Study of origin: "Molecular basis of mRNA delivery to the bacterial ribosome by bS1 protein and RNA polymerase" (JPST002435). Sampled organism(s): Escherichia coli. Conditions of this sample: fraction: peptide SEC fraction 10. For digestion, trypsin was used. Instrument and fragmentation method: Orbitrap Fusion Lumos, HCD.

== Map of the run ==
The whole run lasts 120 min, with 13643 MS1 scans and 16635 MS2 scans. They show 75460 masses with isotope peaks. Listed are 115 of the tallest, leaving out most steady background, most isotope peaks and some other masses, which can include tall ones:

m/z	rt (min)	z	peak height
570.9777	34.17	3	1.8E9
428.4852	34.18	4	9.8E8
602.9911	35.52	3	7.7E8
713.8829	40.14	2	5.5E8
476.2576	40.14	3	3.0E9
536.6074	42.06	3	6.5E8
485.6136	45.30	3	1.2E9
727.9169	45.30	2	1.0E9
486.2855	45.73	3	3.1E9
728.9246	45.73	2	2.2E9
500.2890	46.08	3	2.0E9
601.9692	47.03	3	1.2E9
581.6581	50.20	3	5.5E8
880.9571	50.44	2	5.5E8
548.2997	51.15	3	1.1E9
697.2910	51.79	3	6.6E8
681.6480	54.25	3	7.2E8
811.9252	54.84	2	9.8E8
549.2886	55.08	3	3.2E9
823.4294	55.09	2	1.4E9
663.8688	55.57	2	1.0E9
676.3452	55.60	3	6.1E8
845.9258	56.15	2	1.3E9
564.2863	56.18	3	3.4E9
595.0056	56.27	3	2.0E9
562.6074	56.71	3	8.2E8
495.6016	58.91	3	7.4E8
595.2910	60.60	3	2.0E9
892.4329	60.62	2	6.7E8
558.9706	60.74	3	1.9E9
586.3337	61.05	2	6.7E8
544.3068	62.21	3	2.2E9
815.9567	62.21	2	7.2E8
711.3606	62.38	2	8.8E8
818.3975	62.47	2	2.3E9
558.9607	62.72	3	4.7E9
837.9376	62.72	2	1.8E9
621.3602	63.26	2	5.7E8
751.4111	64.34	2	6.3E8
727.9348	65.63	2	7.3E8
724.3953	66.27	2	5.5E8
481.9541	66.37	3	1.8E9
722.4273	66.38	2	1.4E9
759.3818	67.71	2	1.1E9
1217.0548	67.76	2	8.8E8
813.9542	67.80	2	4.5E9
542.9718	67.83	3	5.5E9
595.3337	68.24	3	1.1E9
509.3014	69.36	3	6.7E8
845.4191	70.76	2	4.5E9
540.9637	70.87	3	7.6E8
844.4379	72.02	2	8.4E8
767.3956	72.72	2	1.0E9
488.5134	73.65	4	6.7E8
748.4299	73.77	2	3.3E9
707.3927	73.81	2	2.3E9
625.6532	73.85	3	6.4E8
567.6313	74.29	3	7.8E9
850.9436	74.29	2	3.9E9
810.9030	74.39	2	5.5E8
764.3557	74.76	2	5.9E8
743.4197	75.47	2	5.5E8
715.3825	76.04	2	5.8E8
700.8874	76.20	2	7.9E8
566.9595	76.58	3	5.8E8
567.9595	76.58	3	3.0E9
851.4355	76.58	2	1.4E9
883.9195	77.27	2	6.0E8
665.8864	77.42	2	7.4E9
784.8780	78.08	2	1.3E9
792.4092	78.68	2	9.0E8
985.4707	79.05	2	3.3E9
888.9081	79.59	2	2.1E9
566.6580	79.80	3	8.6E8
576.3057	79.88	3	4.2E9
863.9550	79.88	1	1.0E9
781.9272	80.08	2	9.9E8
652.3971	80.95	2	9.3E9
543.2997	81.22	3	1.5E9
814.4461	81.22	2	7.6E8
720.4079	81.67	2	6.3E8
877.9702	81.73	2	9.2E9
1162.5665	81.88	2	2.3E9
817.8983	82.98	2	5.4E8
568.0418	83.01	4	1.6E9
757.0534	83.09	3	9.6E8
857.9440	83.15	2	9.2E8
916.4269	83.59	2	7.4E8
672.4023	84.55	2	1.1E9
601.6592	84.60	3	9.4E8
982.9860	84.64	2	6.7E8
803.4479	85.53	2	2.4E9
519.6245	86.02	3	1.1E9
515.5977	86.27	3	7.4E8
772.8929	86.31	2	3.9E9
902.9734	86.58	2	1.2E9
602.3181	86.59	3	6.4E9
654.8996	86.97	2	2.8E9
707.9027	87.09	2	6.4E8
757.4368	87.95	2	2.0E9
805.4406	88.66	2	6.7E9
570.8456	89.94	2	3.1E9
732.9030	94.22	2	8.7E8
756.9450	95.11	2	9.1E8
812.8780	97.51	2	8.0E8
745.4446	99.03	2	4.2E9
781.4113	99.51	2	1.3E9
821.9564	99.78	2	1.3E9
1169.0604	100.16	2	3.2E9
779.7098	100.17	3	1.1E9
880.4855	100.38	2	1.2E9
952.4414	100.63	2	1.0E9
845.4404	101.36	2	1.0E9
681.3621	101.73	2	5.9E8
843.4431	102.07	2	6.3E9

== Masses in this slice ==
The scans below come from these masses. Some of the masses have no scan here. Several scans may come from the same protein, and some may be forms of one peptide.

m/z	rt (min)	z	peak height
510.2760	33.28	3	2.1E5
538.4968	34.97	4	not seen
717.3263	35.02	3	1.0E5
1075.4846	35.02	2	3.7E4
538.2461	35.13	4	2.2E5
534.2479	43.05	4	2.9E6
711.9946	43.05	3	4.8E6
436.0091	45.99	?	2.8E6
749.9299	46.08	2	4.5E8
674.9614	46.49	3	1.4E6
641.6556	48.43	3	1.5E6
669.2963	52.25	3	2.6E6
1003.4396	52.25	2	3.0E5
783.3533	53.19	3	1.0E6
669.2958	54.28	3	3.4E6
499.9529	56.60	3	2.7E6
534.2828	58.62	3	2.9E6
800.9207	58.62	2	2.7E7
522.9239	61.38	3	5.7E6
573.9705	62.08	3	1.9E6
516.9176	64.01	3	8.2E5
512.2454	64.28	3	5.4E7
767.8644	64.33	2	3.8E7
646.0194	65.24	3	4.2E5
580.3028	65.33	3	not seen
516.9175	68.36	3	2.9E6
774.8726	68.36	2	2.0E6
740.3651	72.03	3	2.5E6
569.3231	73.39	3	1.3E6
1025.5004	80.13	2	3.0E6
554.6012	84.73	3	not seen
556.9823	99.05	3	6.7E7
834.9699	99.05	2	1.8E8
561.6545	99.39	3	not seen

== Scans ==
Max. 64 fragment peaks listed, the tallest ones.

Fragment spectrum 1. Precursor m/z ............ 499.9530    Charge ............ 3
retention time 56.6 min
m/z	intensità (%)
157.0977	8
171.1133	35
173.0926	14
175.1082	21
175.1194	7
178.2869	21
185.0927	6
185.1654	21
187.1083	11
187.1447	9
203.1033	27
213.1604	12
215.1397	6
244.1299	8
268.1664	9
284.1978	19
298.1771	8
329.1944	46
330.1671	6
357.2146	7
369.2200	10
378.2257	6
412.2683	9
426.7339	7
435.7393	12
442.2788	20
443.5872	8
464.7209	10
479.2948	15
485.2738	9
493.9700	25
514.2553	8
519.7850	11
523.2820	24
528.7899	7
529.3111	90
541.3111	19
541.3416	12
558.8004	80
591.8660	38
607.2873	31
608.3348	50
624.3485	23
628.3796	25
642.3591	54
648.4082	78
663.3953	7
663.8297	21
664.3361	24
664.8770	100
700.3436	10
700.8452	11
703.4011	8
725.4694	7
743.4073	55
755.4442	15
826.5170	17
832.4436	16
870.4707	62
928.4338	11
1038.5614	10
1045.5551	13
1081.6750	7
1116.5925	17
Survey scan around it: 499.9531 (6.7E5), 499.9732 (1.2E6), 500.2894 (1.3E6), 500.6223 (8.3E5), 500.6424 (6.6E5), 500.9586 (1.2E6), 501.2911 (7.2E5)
Annotated peaks: 529.3111 (y5), 870.4707 (b8), 743.4073 (y7), 642.3591 (b6), 329.1944 (y3), 628.3796 (y6), 624.3485 (b6-H2O), 442.2788 (y4), 541.3111 (b5), 755.4442 (b7), 435.7393 (b8²⁺), 519.7850 (b10-H2O²⁺), 1038.5614 (b10-H2O), 369.2200 (b7-H2O²⁺), 485.2738 (b9²⁺), 268.1664 (int(LPG)), 412.2683 (b4), 298.1771 (int(SLP)), 426.7339 (b8-H2O²⁺), 175.1194 (y1), 528.7899 (b10²⁺), 378.2257 (b7²⁺), 330.1671 (int(TID))
Potential peptides:
  RLAAETIDVSLPGR 0.99
From: Phenylalanine--tRNA ligase alpha subunit (pheS, P67037)

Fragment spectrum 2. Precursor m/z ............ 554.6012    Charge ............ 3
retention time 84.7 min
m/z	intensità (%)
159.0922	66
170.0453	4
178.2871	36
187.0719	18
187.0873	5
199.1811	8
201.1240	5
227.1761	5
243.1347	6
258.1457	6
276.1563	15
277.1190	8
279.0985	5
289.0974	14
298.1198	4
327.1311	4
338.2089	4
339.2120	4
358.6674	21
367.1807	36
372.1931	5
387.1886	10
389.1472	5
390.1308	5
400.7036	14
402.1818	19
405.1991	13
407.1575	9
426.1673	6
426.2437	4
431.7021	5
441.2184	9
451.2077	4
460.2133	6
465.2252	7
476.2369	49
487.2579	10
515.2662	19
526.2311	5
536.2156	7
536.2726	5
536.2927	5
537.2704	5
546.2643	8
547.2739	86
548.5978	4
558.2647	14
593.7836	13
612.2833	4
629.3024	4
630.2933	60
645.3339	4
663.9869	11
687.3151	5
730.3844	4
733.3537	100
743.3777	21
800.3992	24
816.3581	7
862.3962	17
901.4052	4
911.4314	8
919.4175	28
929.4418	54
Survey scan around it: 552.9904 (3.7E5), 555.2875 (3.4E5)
Annotated peaks: 733.3537 (y6), 547.2739 (y5), 159.0922 (immonium W), 630.2933 (b5), 929.4418 (b8), 476.2369 (y4), 367.1807 (y6²⁺), 919.4175 (y8), 800.3992 (b7), 743.3777 (b6), 358.6674 (y6-NH3²⁺), 402.1818 (b3), 515.2662 (b4), 187.0719 (int(GE)), 862.3962 (y7), 276.1563 (y2), 289.0974 (b2), 405.1991 (y3), 387.1886 (y3-H2O), 199.1811 (int(LI-CO)), 911.4314 (b8-H2O), 460.2133 (y8²⁺), 258.1457 (y2-H2O), 431.7021 (y7²⁺), 227.1761 (int(LI)), 901.4052 (y8-H2O), 612.2833 (b5-H2O), 548.5978 (parent-H2O³⁺), 451.2077 (y8-H2O²⁺)
Potential peptides:
  C[Carbamidomethyl]QLIDLGEWAAEEK 0.99
From: DNA gyrase inhibitor YacG (yacG, P0A8H9)

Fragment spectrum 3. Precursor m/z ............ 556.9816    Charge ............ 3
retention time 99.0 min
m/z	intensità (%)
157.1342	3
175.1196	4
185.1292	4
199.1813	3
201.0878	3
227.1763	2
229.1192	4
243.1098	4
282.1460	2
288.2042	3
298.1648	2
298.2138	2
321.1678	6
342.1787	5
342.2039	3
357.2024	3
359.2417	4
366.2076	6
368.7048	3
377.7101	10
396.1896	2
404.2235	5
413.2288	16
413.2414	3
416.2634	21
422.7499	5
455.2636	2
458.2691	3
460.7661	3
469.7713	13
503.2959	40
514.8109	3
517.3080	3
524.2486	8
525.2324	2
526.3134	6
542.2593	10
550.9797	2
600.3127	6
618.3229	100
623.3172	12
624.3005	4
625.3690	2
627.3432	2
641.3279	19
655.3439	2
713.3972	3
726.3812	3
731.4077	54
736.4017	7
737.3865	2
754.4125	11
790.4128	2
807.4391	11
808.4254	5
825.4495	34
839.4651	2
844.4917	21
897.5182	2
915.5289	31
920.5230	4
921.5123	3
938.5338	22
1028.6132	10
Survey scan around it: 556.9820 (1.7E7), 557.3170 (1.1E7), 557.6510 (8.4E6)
Annotated peaks: 618.3229 (y6), 731.4077 (y7), 503.2959 (y5), 825.4495 (b8), 915.5289 (y9), 938.5338 (b9), 416.2634 (y4), 844.4917 (y8), 641.3279 (b6), 623.3172 (b6-H2O), 807.4391 (b8-H2O), 754.4125 (b7), 542.2593 (b5), 1028.6132 (y10), 524.2486 (b5-H2O), 736.4017 (b7-H2O), 366.2076 (y7²⁺), 600.3127 (y6-H2O), 422.7499 (y8²⁺), 808.4254 (b8-NH3), 342.1787 (int(VNQ)), 920.5230 (b9-H2O), 175.1196 (y1), 359.2417 (y3), 229.1192 (int(LD)), 185.1292 (int(IA)), 243.1098 (int(NQ)), 624.3005 (b6-NH3), 713.3972 (y7-H2O), 357.2024 (y7-H2O²⁺), 458.2691 (y9²⁺), 157.1342 (int(IA-CO)), 342.2039 (int(LLD)), 921.5123 (b9-NH3), 199.1813 (int(LL-CO)), 288.2042 (y2), 201.0878 (b2), 413.2414 (int(ALLD)), 514.8109 (y10²⁺), 525.2324 (b5-NH3), 550.9797 (parent-H2O³⁺), 282.1460 (b3-H2O), 227.1763 (int(LL)), 455.2636 (int(NQVI)), 298.2138 (int(IAL)), 897.5182 (y9-H2O), 737.3865 (b7-NH3), 396.1896 (b4-H2O)
Potential peptides:
  EAVNQVIALLDSGALR 0.99
From: 2,3,4,5-tetrahydropyridine-2,6-dicarboxylate N-succinyltransferase (dapD, Q8X8Y7)

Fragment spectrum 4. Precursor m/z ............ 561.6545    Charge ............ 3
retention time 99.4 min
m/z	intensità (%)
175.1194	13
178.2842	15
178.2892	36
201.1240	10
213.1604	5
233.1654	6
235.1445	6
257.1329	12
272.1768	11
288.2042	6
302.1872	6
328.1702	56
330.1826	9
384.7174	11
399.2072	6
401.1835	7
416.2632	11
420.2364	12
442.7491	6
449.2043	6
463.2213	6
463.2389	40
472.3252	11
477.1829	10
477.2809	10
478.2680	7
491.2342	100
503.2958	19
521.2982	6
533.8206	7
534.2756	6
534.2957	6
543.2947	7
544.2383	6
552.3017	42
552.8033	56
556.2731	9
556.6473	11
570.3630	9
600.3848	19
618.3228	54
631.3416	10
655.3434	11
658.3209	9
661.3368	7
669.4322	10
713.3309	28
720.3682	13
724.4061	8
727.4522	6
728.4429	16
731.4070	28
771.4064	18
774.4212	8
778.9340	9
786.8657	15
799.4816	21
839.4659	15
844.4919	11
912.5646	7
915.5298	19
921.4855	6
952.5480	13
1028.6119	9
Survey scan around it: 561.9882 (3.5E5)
Against scan 3, this peptide measures about 14.02 Da heavier. The peaks in common include scan 3's y2, y4, y5, y6, y7, y8, y9 and y10. Shifted by that mass: scan 3's b5 to 556.2731, b6 to 655.3434, b8 to 839.4659, b9 to 952.5480.
Annotated peaks: 618.3228 (y6), 731.4070 (y7), 915.5298 (y9), 503.2958 (y5), 839.4659 (b8), 175.1194 (y1), 952.5480 (b9), 844.4919 (y8), 655.3434 (b6), 416.2632 (y4), 1028.6119 (y10), 556.2731 (b5), 288.2042 (y2)
Potential peptides:
  E[Methyl]AVNQVIALLDSGALR 0.80
From: 2,3,4,5-tetrahydropyridine-2,6-dicarboxylate N-succinyltransferase (dapD, Q8X8Y7), if the peptide is right

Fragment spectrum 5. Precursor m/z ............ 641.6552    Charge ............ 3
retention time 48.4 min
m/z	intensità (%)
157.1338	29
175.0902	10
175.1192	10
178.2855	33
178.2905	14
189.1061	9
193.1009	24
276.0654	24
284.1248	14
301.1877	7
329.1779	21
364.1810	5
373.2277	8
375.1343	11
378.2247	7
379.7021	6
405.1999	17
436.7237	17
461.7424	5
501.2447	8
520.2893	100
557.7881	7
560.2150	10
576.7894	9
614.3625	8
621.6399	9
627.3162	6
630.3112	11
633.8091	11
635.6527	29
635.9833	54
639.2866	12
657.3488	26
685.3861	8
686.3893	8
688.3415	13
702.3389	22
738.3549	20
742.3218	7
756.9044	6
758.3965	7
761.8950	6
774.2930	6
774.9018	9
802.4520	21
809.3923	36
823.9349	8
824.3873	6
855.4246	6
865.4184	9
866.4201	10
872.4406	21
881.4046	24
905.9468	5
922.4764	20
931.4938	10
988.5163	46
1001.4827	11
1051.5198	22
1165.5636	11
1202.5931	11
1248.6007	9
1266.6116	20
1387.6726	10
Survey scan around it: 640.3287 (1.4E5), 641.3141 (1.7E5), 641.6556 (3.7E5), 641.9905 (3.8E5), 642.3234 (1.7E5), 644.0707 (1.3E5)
Annotated peaks: 520.2893 (y4), 635.9833 (parent-NH3³⁺), 809.3923 (b8), 635.6527 (parent-H2O³⁺), 657.3488 (y5), 1051.5198 (b10), 702.3389 (b13²⁺), 872.4406 (y7), 329.1779 (y5²⁺), 738.3549 (b7), 1266.6116 (b12), 922.4764 (b9), 405.1999 (b8²⁺), 436.7237 (y7²⁺), 639.2866 (b6), 633.8091 (b12²⁺), 1165.5636 (b11), 1001.4827 (y8), 175.1192 (y1), 1248.6007 (b12-H2O), 501.2447 (y8²⁺), 557.7881 (y9²⁺), 758.3965 (y6), 379.7021 (y6²⁺), 461.7424 (b9²⁺)
Potential peptides:
  [Gln->pyro-Glu]-QANRGEVALENTHPFTR 0.99
From: Putative glutamine amidotransferase YafJ (yafJ, Q47147)

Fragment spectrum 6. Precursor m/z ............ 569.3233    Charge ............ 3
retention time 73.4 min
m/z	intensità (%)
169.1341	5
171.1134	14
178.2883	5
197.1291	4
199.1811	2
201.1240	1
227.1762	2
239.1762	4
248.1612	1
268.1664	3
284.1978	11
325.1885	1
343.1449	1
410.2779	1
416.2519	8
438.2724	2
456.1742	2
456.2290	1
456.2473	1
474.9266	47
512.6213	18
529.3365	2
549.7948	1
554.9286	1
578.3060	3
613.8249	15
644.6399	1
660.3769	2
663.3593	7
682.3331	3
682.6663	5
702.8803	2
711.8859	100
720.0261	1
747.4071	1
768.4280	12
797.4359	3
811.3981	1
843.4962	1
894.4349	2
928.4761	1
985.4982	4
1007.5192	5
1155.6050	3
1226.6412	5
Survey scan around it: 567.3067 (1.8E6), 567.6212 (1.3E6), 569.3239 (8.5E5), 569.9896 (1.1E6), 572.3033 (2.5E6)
Annotated peaks: 711.8859 (y14²⁺), 474.9266 (y14³⁺), 512.6213 (y15³⁺), 613.8249 (y12²⁺), 171.1134 (b2), 768.4280 (y15²⁺), 284.1978 (b3), 416.2519 (y4), 663.3593 (y13²⁺), 169.1341 (int(PV-CO)), 1226.6412 (y12), 985.4982 (y9), 197.1291 (int(PV)), 578.3060 (y11²⁺), 797.4359 (y7), 1155.6050 (y11), 268.1664 (int(PVA)), 702.8803 (y14-H2O²⁺), 660.3769 (y6), 529.3365 (y5), 438.2724 (int(PVAGL)), 456.2290 (y8-NH3²⁺), 248.1612 (y2), 928.4761 (y8), 549.7948 (y10²⁺), 325.1885 (int(PVAG))
Potential peptides:
  AVIPVAGLGMHMLPATK 0.99
From: UTP--glucose-1-phosphate uridylyltransferase (galF, P0AAB7)

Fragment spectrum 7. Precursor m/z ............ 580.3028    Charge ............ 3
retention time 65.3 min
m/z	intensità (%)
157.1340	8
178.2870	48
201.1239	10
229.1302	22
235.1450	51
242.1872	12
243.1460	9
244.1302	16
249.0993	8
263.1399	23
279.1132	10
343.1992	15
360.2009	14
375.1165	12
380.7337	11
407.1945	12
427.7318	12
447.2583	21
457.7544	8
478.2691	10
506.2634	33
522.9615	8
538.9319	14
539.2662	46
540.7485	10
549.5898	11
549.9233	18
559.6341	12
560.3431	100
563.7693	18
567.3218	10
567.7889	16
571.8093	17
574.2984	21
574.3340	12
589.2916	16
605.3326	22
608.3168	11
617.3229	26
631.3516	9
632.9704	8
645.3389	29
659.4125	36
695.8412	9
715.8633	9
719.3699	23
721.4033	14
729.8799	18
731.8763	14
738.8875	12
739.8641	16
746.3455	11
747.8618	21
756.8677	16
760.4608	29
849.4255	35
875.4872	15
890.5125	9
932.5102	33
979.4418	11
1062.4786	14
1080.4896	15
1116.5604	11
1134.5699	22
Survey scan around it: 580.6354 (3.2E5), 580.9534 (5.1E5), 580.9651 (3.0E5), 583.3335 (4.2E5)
Annotated peaks: 560.3431 (y5), 235.1450 (a2), 659.4125 (y6), 932.5102 (y9), 506.2634 (b5), 760.4608 (y7), 617.3229 (y12²⁺), 263.1399 (b2), 605.3326 (b6), 1134.5699 (y11), 574.2984 (parent-H2O³⁺), 447.2583 (y4), 729.8799 (y15-H2O²⁺), 567.7889 (y11²⁺), 244.1302 (int(SGV)), 343.1992 (int(SGVV)), 1080.4896 (b11), 875.4872 (y8), 1062.4786 (b11-H2O), 738.8875 (y15²⁺), 375.1165 (int(N[Deamidated]SGD)), 407.1945 (b4), 380.7337 (y7²⁺), 608.3168 (y12-H2O²⁺), 1116.5604 (y11-H2O), 979.4418 (b10), 478.2691 (a5), 201.1239 (int(TV)), 457.7544 (y9-H2O²⁺)
Potential peptides:
  VYSGVVN[Deamidated]SGDTVLNSVK 0.95
From: Elongation factor G (fusA, P0A6N0)

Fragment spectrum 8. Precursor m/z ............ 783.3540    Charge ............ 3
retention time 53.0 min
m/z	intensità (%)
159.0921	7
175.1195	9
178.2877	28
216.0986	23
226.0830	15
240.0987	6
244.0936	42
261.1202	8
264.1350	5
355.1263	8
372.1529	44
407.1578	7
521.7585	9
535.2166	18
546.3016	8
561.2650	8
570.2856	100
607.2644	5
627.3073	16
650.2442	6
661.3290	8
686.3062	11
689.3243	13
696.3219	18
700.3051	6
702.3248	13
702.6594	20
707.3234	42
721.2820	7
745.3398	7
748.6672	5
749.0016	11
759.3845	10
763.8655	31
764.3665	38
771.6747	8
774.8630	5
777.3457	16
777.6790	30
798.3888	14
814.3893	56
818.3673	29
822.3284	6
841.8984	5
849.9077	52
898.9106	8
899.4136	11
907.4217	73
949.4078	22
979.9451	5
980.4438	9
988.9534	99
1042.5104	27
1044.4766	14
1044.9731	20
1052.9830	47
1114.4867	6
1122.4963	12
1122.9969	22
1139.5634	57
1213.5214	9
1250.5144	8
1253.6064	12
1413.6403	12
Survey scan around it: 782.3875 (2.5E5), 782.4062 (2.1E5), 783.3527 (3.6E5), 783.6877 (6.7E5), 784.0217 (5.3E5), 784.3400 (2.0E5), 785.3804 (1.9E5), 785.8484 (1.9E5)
Annotated peaks: 570.2856 (y11²⁺), 988.9534 (y18²⁺), 907.4217 (y17²⁺), 1139.5634 (y11), 814.3893 (y15²⁺), 849.9077 (y16²⁺), 1052.9830 (y19²⁺), 372.1529 (b3), 244.0936 (b2), 707.3234 (y13²⁺), 764.3665 (y14²⁺ iso1), 763.8655 (y14²⁺), 777.6790 (parent-NH3³⁺), 1042.5104 (y10), 216.0986 (a2), 702.6594 (y19³⁺ iso1), 1044.9731 (y19-NH3²⁺ iso1), 535.2166 (b4), 777.3457 (parent-H2O³⁺), 627.3073 (y12²⁺), 226.0830 (b2-H2O), 1044.4766 (y19-NH3²⁺), 798.3888 (y8), 702.3248 (y19³⁺), 1253.6064 (y12), 1413.6403 (y13), 899.4136 (y17-NH3²⁺ iso1), 521.7585 (y10²⁺), 175.1195 (y1), 980.4438 (y18-NH3²⁺), 546.3016 (y6), 355.1263 (b3-NH3), 661.3290 (y7), 898.9106 (y17-NH3²⁺), 745.3398 (y20³⁺), 721.2820 (b6), 407.1578 (int(QYD)), 822.3284 (b7), 650.2442 (b5), 979.9451 (y18-H2O²⁺)
Potential peptides:
  NEQYDATLC[Carbamidomethyl]NPPFHDSAAAAR 0.99
From: Ribosomal RNA large subunit methyltransferase F (rlmF, P75782)
Probably mixed in: IGEVHDGAATM[Oxidation]DWMEQEQER, charge 3, m/z 783.34; its peaks: 561.2650 (y4), 689.3243 (y5), 818.3673 (y6), 949.4078 (y7), 1213.5214 (b12), 1250.5144 (y9)

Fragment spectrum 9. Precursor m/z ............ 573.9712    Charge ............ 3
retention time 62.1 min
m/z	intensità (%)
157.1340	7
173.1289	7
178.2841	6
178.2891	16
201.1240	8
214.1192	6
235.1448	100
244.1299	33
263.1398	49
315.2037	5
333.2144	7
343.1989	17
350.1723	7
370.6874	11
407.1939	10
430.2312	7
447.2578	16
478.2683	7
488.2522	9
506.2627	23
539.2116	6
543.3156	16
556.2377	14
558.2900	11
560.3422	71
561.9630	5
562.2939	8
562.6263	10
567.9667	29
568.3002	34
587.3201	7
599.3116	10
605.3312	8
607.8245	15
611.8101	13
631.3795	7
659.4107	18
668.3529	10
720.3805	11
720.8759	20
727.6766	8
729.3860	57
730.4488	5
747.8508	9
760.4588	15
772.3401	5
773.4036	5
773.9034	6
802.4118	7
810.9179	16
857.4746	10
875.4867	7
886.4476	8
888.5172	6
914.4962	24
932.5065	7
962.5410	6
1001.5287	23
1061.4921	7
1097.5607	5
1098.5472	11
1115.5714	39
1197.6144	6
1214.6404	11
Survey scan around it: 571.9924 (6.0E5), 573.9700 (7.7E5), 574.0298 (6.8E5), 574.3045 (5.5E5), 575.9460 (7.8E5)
Compared with scan 7, the neutral mass is about 18.99 Da lighter. The peaks in common include scan 7's b5, b6, y4, y5, y6, y7, y8 and y9. Shifted by that mass, divided by the ion's charge: that scan's b11 to 1061.4921, y11 to 1115.5714, y11²⁺ to 558.2900, y12²⁺ to 607.8245, y15²⁺ to 729.3860.
Annotated peaks: 235.1448 (a2), 560.3422 (y5), 729.3860 (y15²⁺), 263.1398 (b2), 1115.5714 (y11), 568.3002 (parent-NH3³⁺), 244.1299 (int(SGV)), 567.9667 (parent-H2O³⁺), 914.4962 (y9-H2O), 506.2627 (b5), 1001.5287 (y10), 720.8759 (y15-NH3²⁺), 659.4107 (y6), 343.1989 (int(SGVV)), 543.3156 (y5-NH3), 447.2578 (y4), 810.9179 (y16²⁺), 760.4588 (y7), 607.8245 (y12²⁺), 558.2900 (y11²⁺), 1098.5472 (y11-NH3), 1214.6404 (y12), 720.3805 (y15-H2O²⁺), 599.3116 (y12-NH3²⁺), 857.4746 (y8-H2O), 407.1939 (b4), 488.2522 (b5-H2O), 201.1240 (int(TV)), 605.3312 (b6), 932.5065 (y9), 430.2312 (y4-NH3), 333.2144 (y3), 875.4867 (y8), 350.1723 (b3), 478.2683 (a5), 587.3201 (b6-H2O), 802.4118 (y16-NH3²⁺), 1061.4921 (b11), 173.1289 (int(TV-CO)), 214.1192 (int(VN)), 1197.6144 (y12-NH3), 315.2037 (y3-H2O), 1097.5607 (y11-H2O)
Potential peptides:
  VYSGVVNS[Dehydrated]GDTVLNSVK 0.80
  VYSGVVNSGD[Dehydrated]TVLNSVK 0.05
The doubt is over which residue is modified.
From: Elongation factor G (fusA, P0A6N0)

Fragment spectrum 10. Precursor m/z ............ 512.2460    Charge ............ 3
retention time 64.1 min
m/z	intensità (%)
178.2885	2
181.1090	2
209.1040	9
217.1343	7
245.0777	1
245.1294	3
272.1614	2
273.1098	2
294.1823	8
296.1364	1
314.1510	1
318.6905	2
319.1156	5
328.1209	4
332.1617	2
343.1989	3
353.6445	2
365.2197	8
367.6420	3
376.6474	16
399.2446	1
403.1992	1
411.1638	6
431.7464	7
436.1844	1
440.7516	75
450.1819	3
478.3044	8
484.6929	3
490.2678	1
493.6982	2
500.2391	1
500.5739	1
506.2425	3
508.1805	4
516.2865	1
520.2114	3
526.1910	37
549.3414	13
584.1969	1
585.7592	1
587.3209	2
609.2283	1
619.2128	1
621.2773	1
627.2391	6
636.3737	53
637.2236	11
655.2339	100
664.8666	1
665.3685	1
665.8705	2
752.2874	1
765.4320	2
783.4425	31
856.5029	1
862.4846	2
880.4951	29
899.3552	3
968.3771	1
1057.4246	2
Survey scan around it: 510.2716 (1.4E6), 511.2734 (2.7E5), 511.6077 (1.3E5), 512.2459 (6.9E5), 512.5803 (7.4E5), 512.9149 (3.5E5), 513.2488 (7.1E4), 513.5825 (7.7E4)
Annotated peaks: 655.2339 (b6), 440.7516 (y8²⁺), 636.3737 (y6), 526.1910 (b5), 783.4425 (y7), 880.4951 (y8), 376.6474 (b7²⁺), 549.3414 (y5), 637.2236 (b6-H2O), 209.1040 (b2), 365.2197 (y3), 478.3044 (y4), 294.1823 (y2), 217.1343 (int(PF-CO)), 431.7464 (y8-H2O²⁺), 411.1638 (b4), 627.2391 (a6), 319.1156 (b6-H2O²⁺), 508.1805 (b5-H2O), 328.1209 (b6²⁺), 899.3552 (b8), 245.1294 (int(PF)), 367.6420 (b7-H2O²⁺), 506.2425 (parent-H2O³⁺), 343.1989 (int(SALA)), 450.1819 (b8²⁺), 520.2114 (b10-H2O²⁺), 484.6929 (b9-H2O²⁺), 493.6982 (b9²⁺), 318.6905 (y6²⁺), 862.4846 (y8-H2O), 272.1614 (int(SAL)), 765.4320 (y7-H2O), 587.3209 (int(PFSALA)), 332.1617 (int(PFS)), 181.1090 (a2), 1057.4246 (b10), 245.0777 (int(DE)), 296.1364 (b3), 752.2874 (b7), 968.3771 (b9-H2O), 516.2865 (int(PFSAL)), 314.1510 (int(PFS-H2O)), 403.1992 (int(PFSA)), 585.7592 (b11²⁺), 621.2773 (b12²⁺)
Potential peptides:
  HASDDEPFSALAFK 0.99
From: Elongation factor G (fusA, P0A6N0)

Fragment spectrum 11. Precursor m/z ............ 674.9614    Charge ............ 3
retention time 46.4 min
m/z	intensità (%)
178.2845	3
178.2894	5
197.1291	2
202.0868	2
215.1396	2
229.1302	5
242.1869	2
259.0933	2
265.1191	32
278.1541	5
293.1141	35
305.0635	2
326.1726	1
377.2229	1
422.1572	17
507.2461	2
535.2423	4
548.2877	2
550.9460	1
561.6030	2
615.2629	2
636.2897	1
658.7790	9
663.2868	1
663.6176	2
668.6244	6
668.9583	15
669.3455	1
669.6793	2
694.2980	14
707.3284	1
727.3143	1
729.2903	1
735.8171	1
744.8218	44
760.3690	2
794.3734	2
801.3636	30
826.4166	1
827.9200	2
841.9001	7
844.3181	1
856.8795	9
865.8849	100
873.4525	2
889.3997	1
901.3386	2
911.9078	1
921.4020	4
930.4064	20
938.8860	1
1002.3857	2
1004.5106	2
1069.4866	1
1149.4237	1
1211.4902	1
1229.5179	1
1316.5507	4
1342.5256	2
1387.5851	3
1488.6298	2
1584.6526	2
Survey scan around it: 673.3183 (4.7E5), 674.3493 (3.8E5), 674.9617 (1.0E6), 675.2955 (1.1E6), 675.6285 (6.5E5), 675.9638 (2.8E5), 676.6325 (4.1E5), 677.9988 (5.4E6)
Annotated peaks: 668.9583 (parent-NH3³⁺), 668.6244 (parent-H2O³⁺), 760.3690 (b7), 873.4525 (b8), 901.3386 (y8), 1002.3857 (y9), 844.3181 (y7), 1149.4237 (y10), 729.2903 (y6), 938.8860 (y17-NH3²⁺)
Potential peptides:
  KQSVDAMLM[Oxidation]TGDSYDC[Carbamidomethyl]GK via the M+1 peak 0.90
From: UTP--glucose-1-phosphate uridylyltransferase (galF, P0AAB7)

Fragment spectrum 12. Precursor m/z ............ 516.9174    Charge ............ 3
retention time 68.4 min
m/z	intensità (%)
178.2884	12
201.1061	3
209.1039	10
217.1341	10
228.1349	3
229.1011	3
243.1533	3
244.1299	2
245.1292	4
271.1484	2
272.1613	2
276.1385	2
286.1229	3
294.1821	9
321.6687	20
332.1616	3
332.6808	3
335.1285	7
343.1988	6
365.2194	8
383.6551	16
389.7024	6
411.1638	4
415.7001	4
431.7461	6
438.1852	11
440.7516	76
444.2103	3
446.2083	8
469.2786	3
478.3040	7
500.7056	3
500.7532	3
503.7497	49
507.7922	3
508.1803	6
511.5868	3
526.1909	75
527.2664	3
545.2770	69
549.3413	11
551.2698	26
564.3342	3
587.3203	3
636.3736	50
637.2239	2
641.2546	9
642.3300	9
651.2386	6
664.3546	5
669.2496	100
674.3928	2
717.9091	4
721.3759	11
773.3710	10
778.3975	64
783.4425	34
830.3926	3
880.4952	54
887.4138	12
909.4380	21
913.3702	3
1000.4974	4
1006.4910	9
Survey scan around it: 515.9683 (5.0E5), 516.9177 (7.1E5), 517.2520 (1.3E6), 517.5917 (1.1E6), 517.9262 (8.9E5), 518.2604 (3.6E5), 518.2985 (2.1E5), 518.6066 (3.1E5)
Against scan 10, the neutral mass is about 14.01 Da heavier. Shared peaks include scan 10's y2, y3, y4, y5, y6, y7, y8 and y8²⁺. Shifted by that mass, divided by the ion's charge: scan 10's b6 to 669.2496, b6²⁺ to 335.1285, b7²⁺ to 383.6551, b8 to 913.3702, b9²⁺ to 500.7056.
Annotated peaks: 669.2496 (b6), 440.7516 (y8²⁺), 526.1909 (b5), 880.4952 (y8), 636.3736 (y6), 783.4425 (y7), 383.6551 (b7²⁺), 549.3413 (y5), 217.1341 (int(PF-CO)), 209.1039 (b2), 641.2546 (a6), 294.1821 (y2), 365.2194 (y3), 478.3040 (y4), 335.1285 (b6²⁺), 508.1803 (b5-H2O), 431.7461 (y8-H2O²⁺), 651.2386 (b6-H2O), 343.1988 (int(SALA)), 245.1292 (int(PF)), 411.1638 (b4), 500.7056 (b9²⁺), 913.3702 (b8), 332.1616 (int(PFS)), 587.3203 (int(PFSALA)), 272.1613 (int(SAL))
Potential peptides:
  HASDDE[Methyl]PFSALAFK 0.90
From: Elongation factor G (fusA, P0A6N0)

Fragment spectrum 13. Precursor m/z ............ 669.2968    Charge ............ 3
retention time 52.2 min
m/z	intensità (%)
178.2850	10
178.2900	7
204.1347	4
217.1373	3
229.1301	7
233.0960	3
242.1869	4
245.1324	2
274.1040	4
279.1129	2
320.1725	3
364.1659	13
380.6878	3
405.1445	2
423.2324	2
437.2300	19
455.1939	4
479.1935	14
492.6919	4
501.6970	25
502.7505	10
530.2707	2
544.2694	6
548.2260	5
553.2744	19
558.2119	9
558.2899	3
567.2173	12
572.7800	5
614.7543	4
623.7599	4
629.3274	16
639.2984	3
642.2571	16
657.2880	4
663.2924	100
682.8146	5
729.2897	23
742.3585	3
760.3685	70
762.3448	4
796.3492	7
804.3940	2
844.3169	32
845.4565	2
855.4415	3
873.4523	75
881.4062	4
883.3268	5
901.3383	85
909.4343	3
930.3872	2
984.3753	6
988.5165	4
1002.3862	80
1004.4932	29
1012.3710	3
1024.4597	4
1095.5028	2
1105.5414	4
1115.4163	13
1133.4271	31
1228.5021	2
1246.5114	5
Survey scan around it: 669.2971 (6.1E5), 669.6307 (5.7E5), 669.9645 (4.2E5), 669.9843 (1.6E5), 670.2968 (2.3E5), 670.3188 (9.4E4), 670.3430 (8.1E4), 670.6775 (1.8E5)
Annotated peaks: 663.2924 (parent-H2O³⁺), 901.3383 (y8), 1002.3862 (y9), 873.4523 (b8), 760.3685 (b7), 844.3169 (y7), 1133.4271 (y10), 1004.4932 (b9), 501.6970 (y9²⁺), 729.2897 (y6), 553.2744 (b10²⁺), 437.2300 (b8²⁺), 642.2571 (y5), 629.3274 (b6), 479.1935 (y4), 364.1659 (y3), 1115.4163 (y10-H2O), 567.2173 (y10²⁺), 502.7505 (b9²⁺), 558.2119 (y10-H2O²⁺), 544.2694 (b10-H2O²⁺), 984.3753 (y9-H2O), 572.7800 (b11-H2O²⁺), 1246.5114 (y11), 682.8146 (b13²⁺), 883.3268 (y8-H2O), 623.7599 (y11²⁺), 614.7543 (y11-H2O²⁺), 274.1040 (int(TGD)), 1105.5414 (b10), 204.1347 (y2), 492.6919 (y9-H2O²⁺), 233.0960 (int(MT)), 639.2984 (b12²⁺), 380.6878 (b7²⁺), 742.3585 (b7-H2O), 558.2899 (b5), 855.4415 (b8-H2O), 217.1373 (int(ML-CO)), 1228.5021 (y11-H2O), 245.1324 (int(ML)), 405.1445 (int(MTGD)), 845.4565 (a8), 930.3872 (b17²⁺)
Potential peptides:
  KQSVDAMLMTGDSYDC[Carbamidomethyl]GK 0.99
From: UTP--glucose-1-phosphate uridylyltransferase (galF, P0AAB7)

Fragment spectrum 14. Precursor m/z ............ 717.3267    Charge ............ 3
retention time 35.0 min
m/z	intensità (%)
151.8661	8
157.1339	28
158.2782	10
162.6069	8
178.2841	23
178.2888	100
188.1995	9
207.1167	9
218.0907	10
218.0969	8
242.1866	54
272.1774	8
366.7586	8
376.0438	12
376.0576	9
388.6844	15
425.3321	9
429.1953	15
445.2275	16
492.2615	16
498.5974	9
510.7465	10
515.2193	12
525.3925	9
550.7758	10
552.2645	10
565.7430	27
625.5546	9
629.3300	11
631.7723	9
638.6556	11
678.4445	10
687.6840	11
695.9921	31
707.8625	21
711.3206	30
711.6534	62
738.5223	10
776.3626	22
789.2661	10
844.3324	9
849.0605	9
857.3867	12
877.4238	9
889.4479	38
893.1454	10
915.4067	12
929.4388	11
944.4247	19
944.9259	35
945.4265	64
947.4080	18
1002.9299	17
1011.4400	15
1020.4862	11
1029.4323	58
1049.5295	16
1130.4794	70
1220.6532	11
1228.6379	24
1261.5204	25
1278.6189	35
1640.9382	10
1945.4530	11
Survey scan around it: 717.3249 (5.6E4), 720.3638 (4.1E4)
Annotated peaks: 1130.4794 (y10), 711.6534 (parent-NH3³⁺), 1029.4323 (y9), 889.4479 (b8), 695.9921 (parent-CH4SO³⁺), 711.3206 (parent-H2O³⁺), 565.7430 (y10²⁺), 1261.5204 (y11), 776.3626 (b7), 947.4080 (y17²⁺), 1002.9299 (y18-NH3²⁺), 445.2275 (b8²⁺), 492.2615 (y4), 429.1953 (y7²⁺), 388.6844 (b7²⁺), 1011.4400 (y18²⁺), 515.2193 (y9²⁺), 915.4067 (y17-CH4SO²⁺), 857.3867 (y7), 1020.4862 (b9), 629.3300 (b6), 510.7465 (b9²⁺), 552.2645 (b10-H2O²⁺)
Potential peptides:
  KQSVDAM[Oxidation]LMTGDSYDC[Carbamidomethyl]GKK 0.99
From: UTP--glucose-1-phosphate uridylyltransferase (galF, P0AAB7)

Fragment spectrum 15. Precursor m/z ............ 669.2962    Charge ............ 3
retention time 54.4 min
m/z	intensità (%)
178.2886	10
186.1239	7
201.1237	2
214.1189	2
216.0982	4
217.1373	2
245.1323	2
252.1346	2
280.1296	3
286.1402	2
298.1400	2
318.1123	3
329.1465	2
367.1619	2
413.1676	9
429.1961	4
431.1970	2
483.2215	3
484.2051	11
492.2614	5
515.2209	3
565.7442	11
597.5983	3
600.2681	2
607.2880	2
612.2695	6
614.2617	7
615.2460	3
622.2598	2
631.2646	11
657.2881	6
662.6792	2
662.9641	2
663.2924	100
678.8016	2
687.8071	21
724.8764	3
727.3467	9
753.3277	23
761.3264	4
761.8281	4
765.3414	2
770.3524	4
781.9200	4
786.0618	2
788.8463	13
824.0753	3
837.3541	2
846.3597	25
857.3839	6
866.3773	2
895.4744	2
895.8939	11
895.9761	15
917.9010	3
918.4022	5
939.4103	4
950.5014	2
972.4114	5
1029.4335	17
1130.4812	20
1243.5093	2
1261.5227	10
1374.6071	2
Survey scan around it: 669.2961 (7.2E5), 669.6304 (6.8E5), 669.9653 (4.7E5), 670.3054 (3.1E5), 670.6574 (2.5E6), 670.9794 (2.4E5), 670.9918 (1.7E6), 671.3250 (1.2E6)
Against scan 14, this peptide measures about 144.09 Da lighter. Recurring here: that scan's y4, y7, y7²⁺, y9, y9²⁺, y10, y10²⁺ and y11. Shifted by that mass, divided by the ion's charge: scan 14's y18²⁺ to 939.4103 (y17²⁺ here).
Annotated peaks: 663.2924 (parent-H2O³⁺), 846.3597 (y15²⁺), 753.3277 (y13²⁺), 687.8071 (y12²⁺), 1130.4812 (y10), 1029.4335 (y9), 788.8463 (y14²⁺), 895.8939 (y16²⁺), 631.2646 (y11²⁺), 565.7442 (y10²⁺), 484.2051 (b5-NH3), 1261.5227 (y11), 413.1676 (b4-NH3), 727.3467 (b7-H2O), 614.2617 (b6-H2O), 186.1239 (int(GK)), 857.3839 (y7), 972.4114 (y8), 492.2614 (y4), 939.4103 (y17²⁺), 770.3524 (y6), 216.0982 (b2), 429.1961 (y7²⁺), 597.5983 (y16³⁺), 615.2460 (b6-NH3), 515.2209 (y9²⁺), 318.1123 (int(DAM)), 483.2215 (b5-H2O), 298.1400 (b3-NH3), 607.2880 (y5), 837.3541 (y15-H2O²⁺), 245.1323 (int(ML)), 1374.6071 (y12), 217.1373 (int(ML-CO)), 1243.5093 (y11-H2O), 622.2598 (y11-H2O²⁺), 286.1402 (int(VDA)), 431.1970 (int(DAML)), 678.8016 (y12-H2O²⁺)
Potential peptides:
  QSVDAMLMTGDSYDC[Carbamidomethyl]GKK 0.99
From: UTP--glucose-1-phosphate uridylyltransferase (galF, P0AAB7)

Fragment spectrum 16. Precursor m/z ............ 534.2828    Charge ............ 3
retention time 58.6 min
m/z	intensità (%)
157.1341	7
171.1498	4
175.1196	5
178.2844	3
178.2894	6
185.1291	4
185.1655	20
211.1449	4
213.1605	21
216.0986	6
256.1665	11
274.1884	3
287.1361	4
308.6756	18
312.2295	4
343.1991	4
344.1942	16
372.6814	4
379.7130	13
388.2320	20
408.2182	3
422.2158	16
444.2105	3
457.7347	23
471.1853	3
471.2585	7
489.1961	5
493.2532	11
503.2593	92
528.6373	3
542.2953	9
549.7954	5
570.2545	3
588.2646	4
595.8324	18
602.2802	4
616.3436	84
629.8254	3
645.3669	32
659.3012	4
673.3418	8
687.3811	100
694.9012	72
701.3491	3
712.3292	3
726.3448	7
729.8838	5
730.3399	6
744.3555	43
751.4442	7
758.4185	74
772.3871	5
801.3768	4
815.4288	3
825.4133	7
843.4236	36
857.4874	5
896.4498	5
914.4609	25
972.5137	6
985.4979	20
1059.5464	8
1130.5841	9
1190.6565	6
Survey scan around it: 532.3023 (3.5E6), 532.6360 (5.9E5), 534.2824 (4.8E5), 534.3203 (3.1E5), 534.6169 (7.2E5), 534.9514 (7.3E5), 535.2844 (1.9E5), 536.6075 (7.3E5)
Annotated peaks: 687.3811 (y6), 503.2593 (y4), 616.3436 (y5), 758.4185 (y7), 744.3555 (b8), 843.4236 (b9), 914.4609 (b10), 985.4979 (b11), 388.2320 (y3), 308.6756 (y5²⁺), 344.1942 (y6²⁺), 379.7130 (y7²⁺), 256.1665 (b3), 542.2953 (b6), 1130.5841 (y11), 673.3418 (y13²⁺), 1059.5464 (y10), 471.2585 (b5), 157.1341 (int(AI-CO)), 726.3448 (b8-H2O), 825.4133 (b9-H2O), 216.0986 (int(SQ)), 972.5137 (y9), 896.4498 (b10-H2O), 857.4874 (y8), 729.8838 (y14²⁺), 175.1196 (y1), 343.1991 (b4), 287.1361 (int(SQA)), 185.1291 (int(AI)), 815.4288 (a9), 274.1884 (y2), 629.8254 (y12²⁺)
Potential peptides:
  AAISQASDVAALDNVR 0.99
From: Phenylalanine--tRNA ligase alpha subunit (pheS, P67037)

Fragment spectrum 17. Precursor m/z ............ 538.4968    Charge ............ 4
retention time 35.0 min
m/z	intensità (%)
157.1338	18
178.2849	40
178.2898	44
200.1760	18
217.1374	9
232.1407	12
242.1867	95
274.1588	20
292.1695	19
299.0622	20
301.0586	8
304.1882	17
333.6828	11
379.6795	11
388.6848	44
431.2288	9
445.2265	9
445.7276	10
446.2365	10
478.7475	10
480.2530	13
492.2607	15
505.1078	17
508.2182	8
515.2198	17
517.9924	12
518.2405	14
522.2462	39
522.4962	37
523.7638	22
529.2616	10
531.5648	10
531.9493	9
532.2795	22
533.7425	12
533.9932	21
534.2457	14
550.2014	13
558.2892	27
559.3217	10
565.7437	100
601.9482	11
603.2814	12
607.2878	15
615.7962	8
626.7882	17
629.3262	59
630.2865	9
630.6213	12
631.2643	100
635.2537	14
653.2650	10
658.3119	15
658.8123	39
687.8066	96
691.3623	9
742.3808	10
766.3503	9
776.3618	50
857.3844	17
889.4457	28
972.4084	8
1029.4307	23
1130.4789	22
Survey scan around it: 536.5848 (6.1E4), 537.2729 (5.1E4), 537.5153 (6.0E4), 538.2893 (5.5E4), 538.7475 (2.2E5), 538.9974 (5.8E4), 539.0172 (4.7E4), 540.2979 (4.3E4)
Annotated peaks: 565.7437 (y10²⁺), 631.2643 (y11²⁺), 687.8066 (y12²⁺), 629.3262 (b6), 776.3618 (b7), 388.6848 (b7²⁺), 522.2462 (parent-CH4SO⁴⁺), 522.4962 (parent-CH4SO⁴⁺ iso1), 889.4457 (b8), 558.2892 (b5), 1029.4307 (y9), 1130.4789 (y10), 533.9932 (parent-NH3⁴⁺), 515.2198 (y9²⁺), 857.3844 (y7), 607.2878 (y5), 492.2607 (y4), 534.2457 (parent-NH3⁴⁺ iso1), 533.7425 (parent-H2O⁴⁺), 379.6795 (b7-H2O²⁺), 531.5648 (y14³⁺), 445.7276 (b8²⁺ iso1), 445.2265 (b8²⁺), 972.4084 (y8)
Potential peptides:
  KQSVDAM[Oxidation]LMTGDSYDC[Carbamidomethyl]GKK via the M+1 peak 0.99
From: UTP--glucose-1-phosphate uridylyltransferase (galF, P0AAB7)

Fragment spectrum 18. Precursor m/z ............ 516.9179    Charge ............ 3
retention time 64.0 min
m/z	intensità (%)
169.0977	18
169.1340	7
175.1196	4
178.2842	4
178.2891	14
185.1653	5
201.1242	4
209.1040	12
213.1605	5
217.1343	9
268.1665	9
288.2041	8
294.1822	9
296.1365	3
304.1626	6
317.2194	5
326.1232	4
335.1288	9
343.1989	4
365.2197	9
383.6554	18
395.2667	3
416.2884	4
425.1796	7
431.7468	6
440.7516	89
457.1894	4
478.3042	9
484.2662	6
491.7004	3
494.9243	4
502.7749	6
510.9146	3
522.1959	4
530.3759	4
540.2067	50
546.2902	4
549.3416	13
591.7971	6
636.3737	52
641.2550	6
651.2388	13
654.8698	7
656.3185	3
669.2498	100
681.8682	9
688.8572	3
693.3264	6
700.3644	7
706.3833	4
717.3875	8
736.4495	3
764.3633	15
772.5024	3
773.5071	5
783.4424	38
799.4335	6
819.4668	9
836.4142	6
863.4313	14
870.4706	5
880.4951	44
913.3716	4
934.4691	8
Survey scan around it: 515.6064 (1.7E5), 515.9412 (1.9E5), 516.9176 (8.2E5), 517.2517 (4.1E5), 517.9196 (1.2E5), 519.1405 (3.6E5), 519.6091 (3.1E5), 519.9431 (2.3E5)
Annotated peaks: nothing assigned
Potential peptides: unknown

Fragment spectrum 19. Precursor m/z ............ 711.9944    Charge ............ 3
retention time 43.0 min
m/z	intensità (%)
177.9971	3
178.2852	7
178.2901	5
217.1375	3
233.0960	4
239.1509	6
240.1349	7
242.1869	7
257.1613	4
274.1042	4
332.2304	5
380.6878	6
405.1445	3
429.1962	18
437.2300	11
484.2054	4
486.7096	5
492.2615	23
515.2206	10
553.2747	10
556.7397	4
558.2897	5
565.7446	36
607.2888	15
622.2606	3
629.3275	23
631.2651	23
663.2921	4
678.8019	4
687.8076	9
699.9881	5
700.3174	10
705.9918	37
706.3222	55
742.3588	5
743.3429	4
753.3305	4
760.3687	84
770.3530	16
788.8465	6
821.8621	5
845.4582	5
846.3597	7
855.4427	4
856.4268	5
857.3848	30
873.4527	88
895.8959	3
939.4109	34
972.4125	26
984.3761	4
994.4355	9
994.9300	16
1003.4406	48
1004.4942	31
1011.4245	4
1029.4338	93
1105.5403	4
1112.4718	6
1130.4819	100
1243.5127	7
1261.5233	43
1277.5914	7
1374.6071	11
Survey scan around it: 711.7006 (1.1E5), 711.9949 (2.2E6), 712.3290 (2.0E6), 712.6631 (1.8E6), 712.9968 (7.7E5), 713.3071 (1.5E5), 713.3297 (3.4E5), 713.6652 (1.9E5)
Against scan 14, this peptide measures about 16.00 Da lighter. The peaks in common include scan 14's y4, y7, y7²⁺, y9, y9²⁺, y10, y10²⁺ and y11. Shifted by that mass, divided by the ion's charge: scan 14's b7 to 760.3687, b7²⁺ to 380.6878, b8 to 873.4527, b8²⁺ to 437.2300, b9 to 1004.4942.
Annotated peaks: 1130.4819 (y10), 1029.4338 (y9), 873.4527 (b8), 760.3687 (b7), 706.3222 (parent-NH3³⁺), 1003.4406 (y18²⁺), 1261.5233 (y11), 705.9918 (parent-H2O³⁺), 565.7446 (y10²⁺), 939.4109 (y17²⁺), 1004.4942 (b9), 857.3848 (y7), 972.4125 (y8), 631.2651 (y11²⁺), 629.3275 (b6), 492.2615 (y4), 429.1962 (y7²⁺), 994.9300 (y18-NH3²⁺), 770.3530 (y6), 607.2888 (y5), 437.2300 (b8²⁺), 1374.6071 (y12), 515.2206 (y9²⁺), 553.2747 (b10²⁺), 994.4355 (b18²⁺), 687.8076 (y12²⁺), 240.1349 (b2-NH3), 1243.5127 (y11-H2O), 846.3597 (y15²⁺), 1277.5914 (b12), 380.6878 (b7²⁺), 239.1509 (b2-H2O), 1112.4718 (y10-H2O), 788.8465 (y14²⁺), 332.2304 (y3), 821.8621 (b15²⁺), 742.3588 (b7-H2O), 856.4268 (b8-NH3), 845.4582 (a8), 558.2897 (b5), 486.7096 (y8²⁺), 1105.5403 (b10), 233.0960 (int(MT)), 743.3429 (b7-NH3), 855.4427 (b8-H2O), 257.1613 (b2), 556.7397 (y10-H2O²⁺), 678.8019 (y12-H2O²⁺), 274.1042 (int(TGD)), 1011.4245 (y9-H2O), 753.3305 (y13²⁺), 405.1445 (int(MTGD)), 622.2606 (y11-H2O²⁺), 895.8959 (y16²⁺)
Potential peptides:
  KQSVDAMLMTGDSYDC[Carbamidomethyl]GKK 0.99
From: UTP--glucose-1-phosphate uridylyltransferase (galF, P0AAB7)

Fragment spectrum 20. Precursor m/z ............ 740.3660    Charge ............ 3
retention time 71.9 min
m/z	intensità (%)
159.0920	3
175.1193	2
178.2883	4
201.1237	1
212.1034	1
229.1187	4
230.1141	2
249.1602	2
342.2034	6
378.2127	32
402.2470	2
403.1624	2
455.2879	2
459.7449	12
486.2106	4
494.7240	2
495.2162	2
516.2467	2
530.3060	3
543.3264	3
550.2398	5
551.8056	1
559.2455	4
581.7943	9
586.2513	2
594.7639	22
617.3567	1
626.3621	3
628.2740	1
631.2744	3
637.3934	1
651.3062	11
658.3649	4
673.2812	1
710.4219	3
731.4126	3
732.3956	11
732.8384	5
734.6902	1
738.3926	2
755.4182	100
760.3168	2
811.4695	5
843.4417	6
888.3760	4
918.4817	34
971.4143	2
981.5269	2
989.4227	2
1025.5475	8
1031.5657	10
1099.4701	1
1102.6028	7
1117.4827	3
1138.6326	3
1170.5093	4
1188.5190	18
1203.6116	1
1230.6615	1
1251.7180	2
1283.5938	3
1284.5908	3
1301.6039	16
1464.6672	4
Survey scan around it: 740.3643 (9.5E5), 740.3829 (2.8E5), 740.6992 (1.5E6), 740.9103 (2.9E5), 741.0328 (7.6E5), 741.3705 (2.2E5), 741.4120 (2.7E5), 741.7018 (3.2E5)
Annotated peaks: 755.4182 (y6), 918.4817 (y7), 378.2127 (y6²⁺), 1188.5190 (b10), 1301.6039 (b11), 459.7449 (y7²⁺), 1031.5657 (y8), 1102.6028 (y9), 229.1187 (int(LD)), 888.3760 (b7), 1464.6672 (b12), 658.3649 (y5), 1170.5093 (b10-H2O), 1117.4827 (b9), 1284.5908 (b11-H2O iso1), 530.3060 (y4), 631.2744 (b5), 1283.5938 (b11-H2O), 159.0920 (immonium W), 760.3168 (b6), 175.1193 (y1), 230.1141 (int(QT)), 971.4143 (b8-H2O), 516.2467 (b4), 738.3926 (y6-NH3), 402.2470 (y3), 989.4227 (b8), 403.1624 (b3), 212.1034 (int(QT-H2O)), 1230.6615 (y10), 201.1237 (int(LD-CO)), 1099.4701 (b9-H2O), 734.6902 (parent-NH3³⁺), 551.8056 (y9²⁺)
Potential peptides:
  WSELDEQTQALYPQQNLR 0.98
From: Riboflavin biosynthesis protein RibD (ribD, P25539)

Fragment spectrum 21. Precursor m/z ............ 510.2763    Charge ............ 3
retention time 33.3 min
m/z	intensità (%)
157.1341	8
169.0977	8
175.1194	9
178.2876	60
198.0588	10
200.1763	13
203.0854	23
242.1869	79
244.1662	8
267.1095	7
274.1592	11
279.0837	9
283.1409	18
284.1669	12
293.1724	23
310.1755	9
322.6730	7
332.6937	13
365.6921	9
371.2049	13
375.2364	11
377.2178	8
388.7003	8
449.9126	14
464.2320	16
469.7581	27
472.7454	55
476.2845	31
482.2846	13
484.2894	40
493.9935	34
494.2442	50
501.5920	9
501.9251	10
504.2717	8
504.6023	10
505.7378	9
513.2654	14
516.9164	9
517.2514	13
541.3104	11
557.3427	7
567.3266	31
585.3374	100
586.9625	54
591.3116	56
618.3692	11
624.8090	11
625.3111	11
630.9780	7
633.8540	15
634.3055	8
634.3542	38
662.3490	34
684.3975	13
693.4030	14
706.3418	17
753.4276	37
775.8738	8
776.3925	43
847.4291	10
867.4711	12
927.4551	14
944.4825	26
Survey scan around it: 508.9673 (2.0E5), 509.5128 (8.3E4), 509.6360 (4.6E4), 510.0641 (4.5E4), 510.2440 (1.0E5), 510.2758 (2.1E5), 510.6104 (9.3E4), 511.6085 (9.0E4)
Annotated peaks: 585.3374 (b5), 591.3116 (y5), 472.7454 (y9²⁺), 776.3925 (y7), 484.2894 (b4), 753.4276 (b7), 662.3490 (y6), 567.3266 (b5-H2O), 476.2845 (y4), 469.7581 (b9²⁺), 944.4825 (y9), 293.1724 (b5²⁺), 283.1409 (int(PAN)), 464.2320 (y9-NH3²⁺), 927.4551 (y9-NH3), 332.6937 (b6-H2O²⁺), 371.2049 (b3), 867.4711 (b8), 284.1669 (b5-H2O²⁺), 375.2364 (y3), 504.6023 (parent-NH3³⁺), 847.4291 (y8), 175.1194 (y1), 169.0977 (int(PA)), 388.7003 (y7²⁺), 504.2717 (parent-H2O³⁺), 377.2178 (b7²⁺), 322.6730 (y6-H2O²⁺), 557.3427 (a5)
Potential peptides:
  RAE[Methyl]ITPANADTVTR 0.55
  R[Methyl]AEITPANADTVTR 0.30
The doubt is over which residue is modified.
From: 2,3,4,5-tetrahydropyridine-2,6-dicarboxylate N-succinyltransferase (dapD, Q8X8Y7)

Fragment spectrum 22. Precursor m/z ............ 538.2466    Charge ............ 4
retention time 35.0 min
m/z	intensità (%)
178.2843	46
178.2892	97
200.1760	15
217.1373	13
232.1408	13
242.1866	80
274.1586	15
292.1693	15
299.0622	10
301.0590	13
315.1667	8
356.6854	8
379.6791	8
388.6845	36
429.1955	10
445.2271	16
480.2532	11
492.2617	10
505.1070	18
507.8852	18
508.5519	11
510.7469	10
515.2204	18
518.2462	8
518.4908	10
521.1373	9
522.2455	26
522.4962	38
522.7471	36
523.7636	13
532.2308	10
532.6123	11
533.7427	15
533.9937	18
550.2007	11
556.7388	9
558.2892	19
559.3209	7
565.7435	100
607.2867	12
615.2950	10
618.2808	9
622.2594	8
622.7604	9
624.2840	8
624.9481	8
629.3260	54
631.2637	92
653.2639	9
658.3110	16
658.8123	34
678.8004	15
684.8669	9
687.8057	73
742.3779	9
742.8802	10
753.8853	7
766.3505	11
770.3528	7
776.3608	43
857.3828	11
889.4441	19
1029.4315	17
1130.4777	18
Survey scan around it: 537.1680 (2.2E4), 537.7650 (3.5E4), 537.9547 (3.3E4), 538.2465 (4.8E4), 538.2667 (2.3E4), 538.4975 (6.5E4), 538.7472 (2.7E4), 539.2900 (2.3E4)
The same neutral mass as scan 14, at another charge and at about the same time. Recurring here: that scan's b9²⁺, y4, y7, y7²⁺, y9, y9²⁺, y10 and y10²⁺.
Annotated peaks: 565.7435 (y10²⁺), 631.2637 (y11²⁺), 687.8057 (y12²⁺), 629.3260 (b6), 776.3608 (b7), 522.4962 (parent-CH4SO⁴⁺ iso1), 388.6845 (b7²⁺), 522.7471 (parent-CH4SO⁴⁺ iso2), 522.2455 (parent-CH4SO⁴⁺), 558.2892 (b5), 889.4441 (b8), 533.9937 (parent-NH3⁴⁺), 515.2204 (y9²⁺), 1130.4777 (y10), 507.8852 (y13³⁺), 1029.4315 (y9), 445.2271 (b8²⁺), 533.7427 (parent-H2O⁴⁺), 678.8004 (y12-H2O²⁺), 607.2867 (y5), 857.3828 (y7), 492.2617 (y4), 510.7469 (b9²⁺), 429.1955 (y7²⁺), 556.7388 (y10-H2O²⁺), 622.7604 (y11-H2O²⁺ iso1), 622.2594 (y11-H2O²⁺), 379.6791 (b7-H2O²⁺), 315.1667 (b6²⁺), 770.3528 (y6)
Potential peptides:
  KQSVDAM[Oxidation]LMTGDSYDC[Carbamidomethyl]GKK 0.99
From: UTP--glucose-1-phosphate uridylyltransferase (galF, P0AAB7)

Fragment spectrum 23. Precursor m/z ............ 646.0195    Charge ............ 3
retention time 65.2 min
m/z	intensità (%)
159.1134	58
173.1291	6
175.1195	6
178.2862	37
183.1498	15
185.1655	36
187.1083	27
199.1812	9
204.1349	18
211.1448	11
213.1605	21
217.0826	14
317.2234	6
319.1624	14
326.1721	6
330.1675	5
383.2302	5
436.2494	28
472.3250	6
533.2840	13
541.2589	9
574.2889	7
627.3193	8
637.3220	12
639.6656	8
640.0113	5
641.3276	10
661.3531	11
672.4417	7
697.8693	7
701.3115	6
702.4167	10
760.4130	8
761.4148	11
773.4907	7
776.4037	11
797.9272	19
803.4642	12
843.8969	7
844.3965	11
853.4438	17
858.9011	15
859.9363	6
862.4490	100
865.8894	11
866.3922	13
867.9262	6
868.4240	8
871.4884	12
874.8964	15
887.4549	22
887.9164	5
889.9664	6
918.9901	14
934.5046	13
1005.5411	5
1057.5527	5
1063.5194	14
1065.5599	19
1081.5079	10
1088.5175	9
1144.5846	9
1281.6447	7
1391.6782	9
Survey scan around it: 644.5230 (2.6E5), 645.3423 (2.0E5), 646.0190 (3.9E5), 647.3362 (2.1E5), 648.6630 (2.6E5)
Annotated peaks: 862.4490 (y17²⁺), 185.1655 (a2), 436.2494 (y9²⁺), 213.1605 (b2), 797.9272 (y16²⁺), 1065.5599 (b10), 853.4438 (y17-H2O²⁺), 918.9901 (y18²⁺), 533.2840 (b10²⁺), 871.4884 (y9), 661.3531 (y7), 641.3276 (y13²⁺), 1144.5846 (y12), 697.8693 (y14²⁺), 1281.6447 (y13), 330.1675 (int(IES)), 1057.5527 (y11), 640.0113 (parent-H2O³⁺)
Potential peptides:
  VIESLIHSGEPLGLEAGSK 0.98
From: Biosynthetic arginine decarboxylase (speA, P21170)

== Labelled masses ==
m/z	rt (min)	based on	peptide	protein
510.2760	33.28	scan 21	RAE[Methyl]ITPANADTVTR (site uncertain)	dapD
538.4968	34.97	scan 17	KQSVDAM[Oxidation]LMTGDSYDC[Carbamidomethyl]GKK via the M+1 peak	galF
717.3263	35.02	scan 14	KQSVDAM[Oxidation]LMTGDSYDC[Carbamidomethyl]GKK	galF
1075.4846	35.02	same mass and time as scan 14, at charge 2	KQSVDAM[Oxidation]LMTGDSYDC[Carbamidomethyl]GKK	galF
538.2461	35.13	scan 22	KQSVDAM[Oxidation]LMTGDSYDC[Carbamidomethyl]GKK	galF
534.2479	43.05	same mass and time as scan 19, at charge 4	KQSVDAMLMTGDSYDC[Carbamidomethyl]GKK	galF
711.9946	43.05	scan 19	KQSVDAMLMTGDSYDC[Carbamidomethyl]GKK	galF
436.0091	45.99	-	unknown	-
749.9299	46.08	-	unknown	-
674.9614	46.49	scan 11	KQSVDAMLM[Oxidation]TGDSYDC[Carbamidomethyl]GK via the M+1 peak	galF
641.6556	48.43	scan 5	[Gln->pyro-Glu]-QANRGEVALENTHPFTR	yafJ
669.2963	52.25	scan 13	KQSVDAMLMTGDSYDC[Carbamidomethyl]GK	galF
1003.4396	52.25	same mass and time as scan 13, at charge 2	KQSVDAMLMTGDSYDC[Carbamidomethyl]GK	galF
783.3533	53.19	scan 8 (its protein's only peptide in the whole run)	NEQYDATLC[Carbamidomethyl]NPPFHDSAAAAR	rlmF (rests on one peptide)
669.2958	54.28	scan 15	QSVDAMLMTGDSYDC[Carbamidomethyl]GKK	galF
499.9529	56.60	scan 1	RLAAETIDVSLPGR	pheS
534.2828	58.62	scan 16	AAISQASDVAALDNVR	pheS
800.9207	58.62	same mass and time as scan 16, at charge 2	AAISQASDVAALDNVR	pheS
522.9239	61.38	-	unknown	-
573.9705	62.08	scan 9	VYSGVVNS[Dehydrated]GDTVLNSVK (site uncertain)	fusA
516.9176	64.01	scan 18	unknown	-
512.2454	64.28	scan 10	HASDDEPFSALAFK	fusA
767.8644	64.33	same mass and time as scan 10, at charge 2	HASDDEPFSALAFK	fusA
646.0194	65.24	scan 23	VIESLIHSGEPLGLEAGSK	speA
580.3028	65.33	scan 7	VYSGVVN[Deamidated]SGDTVLNSVK	fusA
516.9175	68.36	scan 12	HASDDE[Methyl]PFSALAFK	fusA
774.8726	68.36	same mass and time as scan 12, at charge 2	HASDDE[Methyl]PFSALAFK	fusA
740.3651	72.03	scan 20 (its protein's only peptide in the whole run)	WSELDEQTQALYPQQNLR	ribD (rests on one peptide)
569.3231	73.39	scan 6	AVIPVAGLGMHMLPATK	galF
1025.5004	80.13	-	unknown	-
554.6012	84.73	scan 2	C[Carbamidomethyl]QLIDLGEWAAEEK	yacG
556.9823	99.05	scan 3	EAVNQVIALLDSGALR	dapD
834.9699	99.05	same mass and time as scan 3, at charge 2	EAVNQVIALLDSGALR	dapD
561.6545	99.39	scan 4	E[Methyl]AVNQVIALLDSGALR (uncertain)	dapD, if the peptide is right

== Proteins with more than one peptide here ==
- Scans 1 and 16: 2 peptides of Phenylalanine--tRNA ligase alpha subunit (pheS, P67037). These scans cover residues 13-28 and 86-99 of its 327 residues.
- Scans 3 and 21: 2 peptides of 2,3,4,5-tetrahydropyridine-2,6-dicarboxylate N-succinyltransferase (dapD, Q8X8Y7). These scans cover residues 15-44 of its 274 residues. Scan 4 may belong here too.
- Scans 6, 11, 13, 14, 15, 17, 19 and 22: 4 peptides of UTP--glucose-1-phosphate uridylyltransferase (galF, P0AAB7). These scans cover residues 6-22 and 248-266 of its 297 residues.
- Scans 7, 9, 10 and 12: 2 peptides of Elongation factor G (fusA, P0A6N0). These scans cover residues 310-323 and 338-354 of its 704 residues.